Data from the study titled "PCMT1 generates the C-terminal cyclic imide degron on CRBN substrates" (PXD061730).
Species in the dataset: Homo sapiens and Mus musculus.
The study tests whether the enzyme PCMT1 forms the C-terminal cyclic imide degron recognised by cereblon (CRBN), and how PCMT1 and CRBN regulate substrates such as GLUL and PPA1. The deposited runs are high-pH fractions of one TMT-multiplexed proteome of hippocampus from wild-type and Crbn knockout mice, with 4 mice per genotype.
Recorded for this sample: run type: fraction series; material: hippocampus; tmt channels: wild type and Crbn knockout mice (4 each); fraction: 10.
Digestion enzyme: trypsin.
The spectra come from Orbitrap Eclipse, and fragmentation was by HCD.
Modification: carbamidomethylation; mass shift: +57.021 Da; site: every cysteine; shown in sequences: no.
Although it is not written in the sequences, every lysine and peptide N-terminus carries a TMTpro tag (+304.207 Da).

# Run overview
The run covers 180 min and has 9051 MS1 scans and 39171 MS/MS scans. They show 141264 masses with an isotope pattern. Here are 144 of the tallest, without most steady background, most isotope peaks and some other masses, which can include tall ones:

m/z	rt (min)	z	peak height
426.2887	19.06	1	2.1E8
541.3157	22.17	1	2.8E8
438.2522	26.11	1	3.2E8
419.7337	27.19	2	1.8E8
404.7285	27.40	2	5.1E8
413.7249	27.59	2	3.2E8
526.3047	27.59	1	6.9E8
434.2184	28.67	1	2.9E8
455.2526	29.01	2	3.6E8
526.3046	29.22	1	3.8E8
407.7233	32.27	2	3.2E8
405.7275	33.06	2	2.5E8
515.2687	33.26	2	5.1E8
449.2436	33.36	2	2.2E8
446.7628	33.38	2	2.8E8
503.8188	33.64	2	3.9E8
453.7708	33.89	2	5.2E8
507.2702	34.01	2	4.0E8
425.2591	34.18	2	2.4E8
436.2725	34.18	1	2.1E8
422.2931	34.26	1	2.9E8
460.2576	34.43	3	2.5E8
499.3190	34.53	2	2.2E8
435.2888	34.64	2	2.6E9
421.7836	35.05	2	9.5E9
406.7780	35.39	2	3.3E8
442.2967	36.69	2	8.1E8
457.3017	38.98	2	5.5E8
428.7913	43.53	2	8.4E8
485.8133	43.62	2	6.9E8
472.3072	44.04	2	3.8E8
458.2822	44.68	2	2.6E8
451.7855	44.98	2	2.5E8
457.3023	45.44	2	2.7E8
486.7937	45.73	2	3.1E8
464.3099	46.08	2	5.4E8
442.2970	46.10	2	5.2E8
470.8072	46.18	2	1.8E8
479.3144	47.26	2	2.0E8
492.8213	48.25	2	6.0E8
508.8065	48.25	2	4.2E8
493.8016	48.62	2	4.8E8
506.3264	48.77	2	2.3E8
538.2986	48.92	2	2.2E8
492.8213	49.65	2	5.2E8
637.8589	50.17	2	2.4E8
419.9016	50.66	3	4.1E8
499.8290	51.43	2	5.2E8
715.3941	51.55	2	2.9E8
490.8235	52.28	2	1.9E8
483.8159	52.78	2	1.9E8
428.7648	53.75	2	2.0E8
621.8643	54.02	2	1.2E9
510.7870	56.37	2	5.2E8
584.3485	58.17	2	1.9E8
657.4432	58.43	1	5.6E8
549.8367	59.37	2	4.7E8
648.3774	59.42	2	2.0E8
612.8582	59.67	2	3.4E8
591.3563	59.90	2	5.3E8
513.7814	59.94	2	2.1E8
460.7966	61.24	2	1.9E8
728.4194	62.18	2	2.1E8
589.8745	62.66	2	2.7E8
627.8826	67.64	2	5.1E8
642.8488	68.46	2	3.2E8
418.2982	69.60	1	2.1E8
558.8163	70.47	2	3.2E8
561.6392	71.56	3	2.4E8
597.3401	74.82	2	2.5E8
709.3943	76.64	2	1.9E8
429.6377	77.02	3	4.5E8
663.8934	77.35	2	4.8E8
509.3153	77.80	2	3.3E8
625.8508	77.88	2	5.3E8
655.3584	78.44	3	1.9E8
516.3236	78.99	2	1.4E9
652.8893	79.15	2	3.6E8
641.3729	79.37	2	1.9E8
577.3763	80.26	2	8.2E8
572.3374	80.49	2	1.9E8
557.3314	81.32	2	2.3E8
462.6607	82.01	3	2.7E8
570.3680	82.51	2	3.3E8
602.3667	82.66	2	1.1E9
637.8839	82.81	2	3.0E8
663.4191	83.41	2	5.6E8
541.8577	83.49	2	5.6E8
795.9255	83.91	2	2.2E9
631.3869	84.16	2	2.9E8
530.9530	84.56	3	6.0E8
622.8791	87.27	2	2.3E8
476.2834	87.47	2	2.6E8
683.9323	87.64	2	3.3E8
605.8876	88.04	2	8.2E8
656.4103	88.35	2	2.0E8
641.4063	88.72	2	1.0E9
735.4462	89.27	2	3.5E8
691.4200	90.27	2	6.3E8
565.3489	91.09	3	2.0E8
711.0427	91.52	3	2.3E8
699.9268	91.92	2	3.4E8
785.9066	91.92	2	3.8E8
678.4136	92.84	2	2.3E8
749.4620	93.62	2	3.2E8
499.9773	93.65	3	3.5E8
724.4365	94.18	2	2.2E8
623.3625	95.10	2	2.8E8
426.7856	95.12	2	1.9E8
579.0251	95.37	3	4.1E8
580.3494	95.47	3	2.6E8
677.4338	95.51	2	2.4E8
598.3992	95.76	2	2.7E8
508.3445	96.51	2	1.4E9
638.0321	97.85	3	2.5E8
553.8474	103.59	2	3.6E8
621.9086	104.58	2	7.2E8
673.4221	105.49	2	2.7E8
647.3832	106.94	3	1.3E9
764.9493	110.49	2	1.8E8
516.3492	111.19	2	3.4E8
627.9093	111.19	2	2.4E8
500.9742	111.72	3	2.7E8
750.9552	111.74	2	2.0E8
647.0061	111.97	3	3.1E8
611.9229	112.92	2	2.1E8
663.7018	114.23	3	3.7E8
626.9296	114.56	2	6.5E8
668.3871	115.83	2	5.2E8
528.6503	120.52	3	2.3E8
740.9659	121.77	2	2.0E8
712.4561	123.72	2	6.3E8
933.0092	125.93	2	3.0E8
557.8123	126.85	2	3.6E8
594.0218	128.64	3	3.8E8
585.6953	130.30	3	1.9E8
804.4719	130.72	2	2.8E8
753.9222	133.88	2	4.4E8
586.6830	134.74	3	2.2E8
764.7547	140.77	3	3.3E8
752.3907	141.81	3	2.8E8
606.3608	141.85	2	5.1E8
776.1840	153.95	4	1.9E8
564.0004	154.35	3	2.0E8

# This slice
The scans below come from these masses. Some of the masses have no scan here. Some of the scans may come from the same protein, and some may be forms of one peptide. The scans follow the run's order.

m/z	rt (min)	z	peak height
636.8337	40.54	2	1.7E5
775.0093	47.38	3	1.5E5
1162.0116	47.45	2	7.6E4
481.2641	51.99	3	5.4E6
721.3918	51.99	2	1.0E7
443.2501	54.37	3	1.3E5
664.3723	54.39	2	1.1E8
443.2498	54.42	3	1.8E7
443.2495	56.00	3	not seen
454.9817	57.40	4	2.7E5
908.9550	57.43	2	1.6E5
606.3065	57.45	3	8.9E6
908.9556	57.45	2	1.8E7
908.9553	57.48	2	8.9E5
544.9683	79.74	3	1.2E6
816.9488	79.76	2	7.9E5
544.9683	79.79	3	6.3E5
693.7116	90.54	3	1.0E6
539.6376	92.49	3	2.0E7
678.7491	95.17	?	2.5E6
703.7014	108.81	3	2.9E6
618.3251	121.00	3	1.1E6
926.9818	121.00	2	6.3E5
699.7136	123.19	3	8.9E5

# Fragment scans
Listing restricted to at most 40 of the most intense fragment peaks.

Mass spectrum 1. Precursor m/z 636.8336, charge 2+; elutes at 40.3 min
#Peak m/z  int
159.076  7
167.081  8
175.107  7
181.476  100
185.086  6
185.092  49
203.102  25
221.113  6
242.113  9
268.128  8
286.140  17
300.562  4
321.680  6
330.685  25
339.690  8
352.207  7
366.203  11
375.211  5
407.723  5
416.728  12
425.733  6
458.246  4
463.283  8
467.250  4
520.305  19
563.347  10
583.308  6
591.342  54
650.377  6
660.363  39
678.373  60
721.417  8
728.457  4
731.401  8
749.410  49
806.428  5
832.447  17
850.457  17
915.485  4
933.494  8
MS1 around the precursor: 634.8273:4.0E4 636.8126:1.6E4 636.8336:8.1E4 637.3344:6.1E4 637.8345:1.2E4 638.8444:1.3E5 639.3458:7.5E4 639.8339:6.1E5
Match: GTGASATTTTT
Assignment confidence: near certain
From: Poly(rC) binding protein 2 (Pcbp2, A0AAQ4VMQ7)
Assignments: 159.076 internal TG; 203.102 y_2-18; 221.113 y_2; 463.283 b_2; 520.305 b_3; 563.347 a_4; 591.342 b_4; 650.377 a_5; 660.363 b_5-18; 678.373 b_5; 721.417 a_6; 731.401 b_6-18; 749.410 b_6; 832.447 b_7-18; 850.457 b_7; 933.494 b_8-18

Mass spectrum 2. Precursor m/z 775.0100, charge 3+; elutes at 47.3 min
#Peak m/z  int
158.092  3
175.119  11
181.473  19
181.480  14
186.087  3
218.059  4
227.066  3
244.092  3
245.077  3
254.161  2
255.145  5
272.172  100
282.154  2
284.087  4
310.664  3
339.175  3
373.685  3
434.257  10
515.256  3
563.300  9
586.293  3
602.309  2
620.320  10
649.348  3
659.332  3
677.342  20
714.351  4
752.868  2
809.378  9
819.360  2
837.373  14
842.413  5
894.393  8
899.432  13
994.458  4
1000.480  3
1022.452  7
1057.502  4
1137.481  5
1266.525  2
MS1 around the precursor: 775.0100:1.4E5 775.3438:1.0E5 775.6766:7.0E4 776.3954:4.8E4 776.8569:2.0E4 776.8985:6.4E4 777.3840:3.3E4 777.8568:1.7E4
Match: EEGGCGQDEGTGGAQAQDPR
Assignment confidence: near certain
From: Chloride intracellular channel protein 6 (Clic6, Q8BHB9)
Assignments: 158.092 y_1-17; 175.119 y_1; 186.087 internal GQ; 218.059 internal GC; 227.066 internal DE-18; 244.092 internal QD; 245.077 internal DE; 254.161 y_2-18; 255.145 y_2-17; 272.172 y_2; 434.257 b_1; 515.256 y_4; 563.300 b_2; 586.293 y_5; 602.309 b_3-18; 620.320 b_3; 649.348 a_4; 659.332 b_4-18; 677.342 b_4; 714.351 y_6; 809.378 a_5; 819.360 b_5-18; 837.373 b_5; 842.413 y_8; 894.393 b_6; 899.432 y_9; 994.458 a_7; 1000.480 y_10; 1022.452 b_7; 1057.502 y_11; 1137.481 b_8; 1266.525 b_9

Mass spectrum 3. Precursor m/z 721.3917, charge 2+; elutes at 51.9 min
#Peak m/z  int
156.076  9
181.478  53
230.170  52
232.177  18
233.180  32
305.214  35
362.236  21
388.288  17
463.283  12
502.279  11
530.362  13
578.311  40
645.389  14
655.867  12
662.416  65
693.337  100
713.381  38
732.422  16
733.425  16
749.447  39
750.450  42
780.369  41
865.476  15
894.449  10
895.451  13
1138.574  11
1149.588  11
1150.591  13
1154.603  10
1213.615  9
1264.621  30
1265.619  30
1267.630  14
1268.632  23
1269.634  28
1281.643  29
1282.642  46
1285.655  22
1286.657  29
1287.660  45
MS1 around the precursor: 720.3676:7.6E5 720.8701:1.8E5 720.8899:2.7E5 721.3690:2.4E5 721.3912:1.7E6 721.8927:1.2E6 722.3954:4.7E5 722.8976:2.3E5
Match: GTDDSPKN
Assignment confidence: near certain
From: Transcription elongation factor A protein-like 5 (Tceal5, Q8CCT4) (or a close relative)
Assignments: 305.214 intact tag; 362.236 b_1; 463.283 b_2; 578.311 b_3; 645.389 y_3-17; 662.416 y_3; 693.337 b_4; 732.422 y_4-17; 749.447 y_4; 780.369 b_5

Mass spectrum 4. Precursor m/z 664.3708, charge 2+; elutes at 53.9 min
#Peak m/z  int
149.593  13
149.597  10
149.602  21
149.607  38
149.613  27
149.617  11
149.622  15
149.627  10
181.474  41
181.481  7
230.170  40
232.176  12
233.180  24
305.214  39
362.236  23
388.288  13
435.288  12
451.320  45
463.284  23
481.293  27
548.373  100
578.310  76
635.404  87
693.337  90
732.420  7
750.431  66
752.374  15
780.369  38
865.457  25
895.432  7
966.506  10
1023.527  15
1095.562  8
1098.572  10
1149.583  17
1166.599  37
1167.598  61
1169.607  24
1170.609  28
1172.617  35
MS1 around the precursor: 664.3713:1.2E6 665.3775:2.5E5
Compared with scan 3, the neutral mass is about 114.04 Da lighter. Shared peaks include scan 3's b_1, b_2, b_3, b_4 and b_5. Moved by the same mass: scan 3's y_3 to 548.373 (y_2 here), y_4 to 635.404 (y_3 here).
Match: GTDDSPK
Assignment confidence: near certain
From: Transcription elongation factor A protein-like 5 (Tceal5, Q8CCT4) (or a close relative)
Assignments: 305.214 intact tag; 362.236 b_1; 435.288 a_2; 451.320 y_1; 463.284 b_2; 548.373 y_2; 578.310 b_3; 635.404 y_3; 693.337 b_4; 732.420 y_4-18; 750.431 y_4; 752.374 a_5; 780.369 b_5; 865.457 y_5; 966.506 y_6

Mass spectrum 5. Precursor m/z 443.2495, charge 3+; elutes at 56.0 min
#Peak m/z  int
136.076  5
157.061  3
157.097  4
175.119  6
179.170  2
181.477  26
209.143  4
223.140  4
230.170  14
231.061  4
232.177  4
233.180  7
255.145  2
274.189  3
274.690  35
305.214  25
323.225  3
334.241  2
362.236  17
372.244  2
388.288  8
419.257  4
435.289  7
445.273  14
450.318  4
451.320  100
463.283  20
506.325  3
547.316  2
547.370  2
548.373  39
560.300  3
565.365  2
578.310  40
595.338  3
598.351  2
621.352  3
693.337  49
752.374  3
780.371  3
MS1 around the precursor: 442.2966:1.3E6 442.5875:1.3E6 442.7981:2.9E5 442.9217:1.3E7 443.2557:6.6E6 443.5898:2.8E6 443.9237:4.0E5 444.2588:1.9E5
The same neutral mass as scan 4, in a different charge state, but 2 min later. The peaks in common include scan 4's b_1, b_2, b_3, b_4, b_5, y_1 and y_2.
Match: GTDDSPK
Assignment confidence: near certain
From: Transcription elongation factor A protein-like 5 (Tceal5, Q8CCT4) (or a close relative)
Assignments: 231.061 internal DD; 274.690 y_2^2+; 305.214 intact tag; 334.241 a_1; 362.236 b_1; 435.289 a_2; 445.273 b_2-18; 451.320 y_1; 463.283 b_2; 548.373 y_2; 560.300 b_3-18; 578.310 b_3; 693.337 b_4; 752.374 a_5; 780.371 b_5

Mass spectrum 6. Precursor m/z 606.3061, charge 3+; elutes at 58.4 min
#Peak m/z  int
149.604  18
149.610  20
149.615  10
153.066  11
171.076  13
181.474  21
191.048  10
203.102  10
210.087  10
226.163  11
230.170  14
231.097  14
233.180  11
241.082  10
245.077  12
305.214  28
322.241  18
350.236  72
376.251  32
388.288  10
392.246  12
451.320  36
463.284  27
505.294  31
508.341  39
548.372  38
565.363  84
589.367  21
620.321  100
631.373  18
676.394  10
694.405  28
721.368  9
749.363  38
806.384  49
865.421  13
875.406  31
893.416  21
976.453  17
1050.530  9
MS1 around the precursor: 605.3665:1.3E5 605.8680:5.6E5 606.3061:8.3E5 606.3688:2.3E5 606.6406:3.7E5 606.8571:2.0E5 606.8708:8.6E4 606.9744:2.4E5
Match: AEDEGSTEEGGK
Assignment confidence: near certain
From: Transcription elongation factor A protein-like 5 (Tceal5, Q8CCT4)
Assignments: 203.102 internal TE-28; 226.163 y_1^2+; 231.097 internal TE; 245.077 internal ED; 305.214 intact tag; 376.251 b_1; 451.320 y_1; 505.294 b_2; 508.341 y_2; 565.363 y_3; 620.321 b_3; 676.394 y_4-18; 694.405 y_4; 721.368 a_4; 749.363 b_4; 806.384 b_5; 865.421 a_6; 875.406 b_6-18; 893.416 b_6; 976.453 b_7-18; 1050.530 y_8-18

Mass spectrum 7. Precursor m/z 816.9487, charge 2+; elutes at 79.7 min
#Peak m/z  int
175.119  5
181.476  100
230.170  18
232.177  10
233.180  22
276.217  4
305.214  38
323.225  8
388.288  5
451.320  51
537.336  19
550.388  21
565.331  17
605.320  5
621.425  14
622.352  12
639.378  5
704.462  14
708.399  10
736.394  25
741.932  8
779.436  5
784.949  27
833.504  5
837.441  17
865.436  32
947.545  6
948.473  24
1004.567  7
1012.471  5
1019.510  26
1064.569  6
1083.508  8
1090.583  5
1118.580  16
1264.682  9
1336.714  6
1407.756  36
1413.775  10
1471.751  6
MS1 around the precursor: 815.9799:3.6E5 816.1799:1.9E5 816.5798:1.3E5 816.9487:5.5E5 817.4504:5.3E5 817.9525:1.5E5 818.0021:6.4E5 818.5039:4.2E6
Match: PYGNEM(+15.99)AVK
Assignment confidence: near certain
From: Adenylosuccinate lyase (Adsl, P54822)
Assignments: 305.214 intact tag; 451.320 y_1; 537.336 a_2; 550.388 y_2; 565.331 b_2; 621.425 y_3; 622.352 b_3; 704.462 y_4-64; 708.399 a_4; 736.394 b_4; 784.949 p-64^2+; 833.504 y_5-64; 837.441 a_5; 865.436 b_5; 947.545 y_6-64; 948.473 b_6-64; 1004.567 y_7-64; 1012.471 b_6; 1019.510 b_7-64; 1083.508 b_7; 1118.580 b_8-64

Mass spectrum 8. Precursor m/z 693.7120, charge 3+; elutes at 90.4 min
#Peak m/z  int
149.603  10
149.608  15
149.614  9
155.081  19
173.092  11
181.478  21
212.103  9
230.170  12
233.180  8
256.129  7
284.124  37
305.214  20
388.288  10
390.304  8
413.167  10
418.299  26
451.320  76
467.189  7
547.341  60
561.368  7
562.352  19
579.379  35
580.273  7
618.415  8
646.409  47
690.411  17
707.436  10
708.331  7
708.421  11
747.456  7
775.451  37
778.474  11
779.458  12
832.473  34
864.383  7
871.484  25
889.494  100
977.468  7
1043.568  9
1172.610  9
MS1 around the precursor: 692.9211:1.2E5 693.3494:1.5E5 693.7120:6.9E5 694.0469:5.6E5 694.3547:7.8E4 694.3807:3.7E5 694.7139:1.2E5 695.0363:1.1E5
Match: LEVEGGPGEQAQ(+0.98)QK
Assignment confidence: likely
Other contenders: LEVEGGPGEQ(+0.98)AQQK - long shot
These differ only in where the modification sits.
From: Transcription elongation factor A protein-like 5 (Tceal5, Q8CCT4)
Assignments for the leading candidate: 155.081 internal GP; 212.103 internal GGP; 284.124 internal PGE; 305.214 intact tag; 390.304 a_1; 418.299 b_1; 451.320 y_1; 547.341 b_2; 561.368 y_2-18; 562.352 y_2-17; 579.379 y_2; 618.415 a_3; 646.409 b_3; 690.411 y_3-18; 708.421 y_3; 747.456 a_4; 775.451 b_4; 779.458 y_4; 832.473 b_5; 871.484 b_6-18; 889.494 b_6; 1043.568 b_8; 1172.610 b_9

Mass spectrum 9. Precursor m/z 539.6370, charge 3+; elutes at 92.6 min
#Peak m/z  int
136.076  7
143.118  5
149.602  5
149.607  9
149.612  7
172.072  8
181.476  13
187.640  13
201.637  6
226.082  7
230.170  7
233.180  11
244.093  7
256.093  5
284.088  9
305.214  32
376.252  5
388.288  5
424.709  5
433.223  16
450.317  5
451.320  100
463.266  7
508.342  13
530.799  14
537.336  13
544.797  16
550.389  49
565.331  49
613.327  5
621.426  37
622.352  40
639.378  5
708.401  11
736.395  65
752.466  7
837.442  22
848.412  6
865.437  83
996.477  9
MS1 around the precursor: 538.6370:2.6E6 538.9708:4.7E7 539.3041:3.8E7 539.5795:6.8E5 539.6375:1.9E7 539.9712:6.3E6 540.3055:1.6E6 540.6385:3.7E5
Against scan 7, the neutral mass is about 15.99 Da lighter. Shared peaks include that scan's b_2, b_3, b_4, b_5, y_1, y_2 and y_3. Moved by the same mass: scan 7's b_6 to 996.477.
Match: PYGNEMAVK
Assignment confidence: near certain
From: Adenylosuccinate lyase (Adsl, P54822)
Assignments: 136.076 Y immonium; 172.072 internal GN; 226.082 internal NE-18; 244.093 internal NE; 305.214 intact tag; 451.320 y_1; 537.336 a_2; 550.389 y_2; 565.331 b_2; 621.426 y_3; 622.352 b_3; 708.401 a_4; 736.395 b_4; 752.466 y_4; 837.442 a_5; 848.412 b_5-17; 865.437 b_5; 996.477 b_6

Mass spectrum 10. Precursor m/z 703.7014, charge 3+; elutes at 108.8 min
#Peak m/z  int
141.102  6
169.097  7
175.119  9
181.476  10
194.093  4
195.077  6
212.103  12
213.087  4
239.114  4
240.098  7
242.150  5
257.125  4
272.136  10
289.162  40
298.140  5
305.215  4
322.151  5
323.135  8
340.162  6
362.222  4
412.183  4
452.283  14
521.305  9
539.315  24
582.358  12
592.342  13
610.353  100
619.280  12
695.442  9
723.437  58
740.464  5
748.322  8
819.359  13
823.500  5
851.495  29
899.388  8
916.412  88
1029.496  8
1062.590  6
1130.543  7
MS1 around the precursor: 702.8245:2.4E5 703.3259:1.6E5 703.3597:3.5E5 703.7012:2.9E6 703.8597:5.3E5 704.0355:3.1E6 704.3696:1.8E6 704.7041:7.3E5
Match: FSALQQTLPAENTDNR
Assignment confidence: near certain
From: Eukaryotic translation initiation factor 4 gamma 1 (Eif4g1, Q6NZJ6)
Assignments: 141.102 internal PA-28; 169.097 internal PA; 175.119 y_1; 242.150 internal LQ; 257.125 internal QQ; 272.136 y_2-17; 289.162 y_2; 298.140 internal PAE; 305.215 intact tag; 412.183 internal PAEN; 452.283 b_1; 521.305 b_2-18; 539.315 b_2; 582.358 a_3; 592.342 b_3-18; 610.353 b_3; 619.280 y_5; 695.442 a_4; 723.437 b_4; 748.322 y_6; 819.359 y_7; 823.500 a_5; 851.495 b_5; 899.388 y_8-17; 916.412 y_8; 1029.496 y_9; 1062.590 b_7-18; 1130.543 y_10

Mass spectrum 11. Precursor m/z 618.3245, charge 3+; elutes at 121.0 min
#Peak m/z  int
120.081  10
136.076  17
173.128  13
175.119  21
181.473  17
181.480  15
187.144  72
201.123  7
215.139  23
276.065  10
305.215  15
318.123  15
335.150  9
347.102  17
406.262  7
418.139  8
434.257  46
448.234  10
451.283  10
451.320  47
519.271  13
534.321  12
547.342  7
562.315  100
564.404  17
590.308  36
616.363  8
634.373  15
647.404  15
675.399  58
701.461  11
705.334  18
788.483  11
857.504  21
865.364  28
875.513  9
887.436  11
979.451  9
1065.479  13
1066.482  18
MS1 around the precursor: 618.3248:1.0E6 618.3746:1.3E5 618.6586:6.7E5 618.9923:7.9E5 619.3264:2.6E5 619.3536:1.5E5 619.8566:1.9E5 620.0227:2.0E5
Match: EQLLSICDAALCR
Assignment confidence: near certain
From: Single-strand selective monofunctional uracil DNA glycosylase (Smug1, Q6P5C5)
Assignments: 173.128 internal LS-28; 175.119 y_1; 201.123 internal LS; 276.065 internal CD; 305.215 intact tag; 318.123 y_2-17; 335.150 y_2; 347.102 internal CDA; 406.262 a_1; 418.139 internal CDAA; 434.257 b_1; 448.234 y_3; 519.271 y_4; 534.321 a_2; 562.315 b_2; 590.308 y_5; 647.404 a_3; 675.399 b_3; 705.334 y_6; 788.483 b_4; 857.504 b_5-18; 865.364 y_7; 875.513 b_5; 1065.479 y_9

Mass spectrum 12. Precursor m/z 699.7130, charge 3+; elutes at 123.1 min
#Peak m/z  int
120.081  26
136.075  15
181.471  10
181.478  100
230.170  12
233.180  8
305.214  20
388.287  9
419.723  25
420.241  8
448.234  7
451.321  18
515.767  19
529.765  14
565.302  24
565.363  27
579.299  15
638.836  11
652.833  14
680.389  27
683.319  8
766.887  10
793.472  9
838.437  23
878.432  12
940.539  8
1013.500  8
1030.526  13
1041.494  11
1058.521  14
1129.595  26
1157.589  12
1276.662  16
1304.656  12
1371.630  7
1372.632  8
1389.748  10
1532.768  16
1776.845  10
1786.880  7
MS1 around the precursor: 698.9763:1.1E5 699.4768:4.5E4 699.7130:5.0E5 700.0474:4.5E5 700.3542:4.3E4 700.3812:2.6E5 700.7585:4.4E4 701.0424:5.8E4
Match: DRFDGYVFLDNK
Assignment confidence: near certain
From: UPF3 regulator of nonsense transcripts homolog B (yeast) (Upf3b, Q3ULL6)
Assignments: 120.081 F immonium; 136.075 Y immonium; 305.214 intact tag; 419.723 b_4^2+; 420.241 b_1; 448.234 b_5^2+; 451.321 y_1; 529.765 b_6^2+; 565.363 y_2; 579.299 b_7^2+; 652.833 b_8^2+; 680.389 y_3; 766.887 b_10^2+; 793.472 y_4; 838.437 b_4; 878.432 b_5-17; 940.539 y_5; 1030.526 a_6; 1041.494 b_6-17; 1058.521 b_6; 1129.595 a_7; 1157.589 b_7; 1276.662 a_8; 1304.656 b_8; 1532.768 b_10

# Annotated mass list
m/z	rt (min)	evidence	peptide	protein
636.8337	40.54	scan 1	GTGASATTTTT	Pcbp2
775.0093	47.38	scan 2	EEGGCGQDEGTGGAQAQDPR	Clic6
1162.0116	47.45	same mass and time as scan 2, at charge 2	EEGGCGQDEGTGGAQAQDPR	Clic6
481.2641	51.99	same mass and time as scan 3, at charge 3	GTDDSPKN	Tceal5 (or a close relative)
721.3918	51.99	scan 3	GTDDSPKN	Tceal5 (or a close relative)
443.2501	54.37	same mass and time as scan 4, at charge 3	GTDDSPK	Tceal5 (or a close relative)
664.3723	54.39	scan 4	GTDDSPK	Tceal5 (or a close relative)
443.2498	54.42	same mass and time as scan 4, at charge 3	GTDDSPK	Tceal5 (or a close relative)
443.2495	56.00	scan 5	GTDDSPK	Tceal5 (or a close relative)
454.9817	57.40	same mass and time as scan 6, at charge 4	AEDEGSTEEGGK	Tceal5
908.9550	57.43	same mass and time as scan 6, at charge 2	AEDEGSTEEGGK	Tceal5
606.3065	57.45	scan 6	AEDEGSTEEGGK	Tceal5
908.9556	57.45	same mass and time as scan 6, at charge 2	AEDEGSTEEGGK	Tceal5
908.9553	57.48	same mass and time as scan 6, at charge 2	AEDEGSTEEGGK	Tceal5
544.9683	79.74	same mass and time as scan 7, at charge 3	PYGNEM(+15.99)AVK	Adsl
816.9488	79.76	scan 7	PYGNEM(+15.99)AVK	Adsl
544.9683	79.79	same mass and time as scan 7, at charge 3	PYGNEM(+15.99)AVK	Adsl
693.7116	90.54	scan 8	LEVEGGPGEQAQ(+0.98)QK (site uncertain)	Tceal5
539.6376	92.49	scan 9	PYGNEMAVK	Adsl
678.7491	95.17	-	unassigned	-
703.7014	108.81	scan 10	FSALQQTLPAENTDNR	Eif4g1
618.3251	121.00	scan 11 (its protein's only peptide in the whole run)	EQLLSICDAALCR	Smug1 (rests on one peptide)
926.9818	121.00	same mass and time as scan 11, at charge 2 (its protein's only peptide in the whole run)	EQLLSICDAALCR	Smug1 (rests on one peptide)
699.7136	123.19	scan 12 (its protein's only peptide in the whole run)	DRFDGYVFLDNK	Upf3b (rests on one peptide)

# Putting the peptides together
- Scans 3, 4, 5, 6 and 8: 4 peptides of Transcription elongation factor A protein-like 5 (Tceal5, Q8CCT4). These scans cover residues 18-29, 47-60 and 116-123 of its 200 residues. 2 of the peptides could also come from a close relative.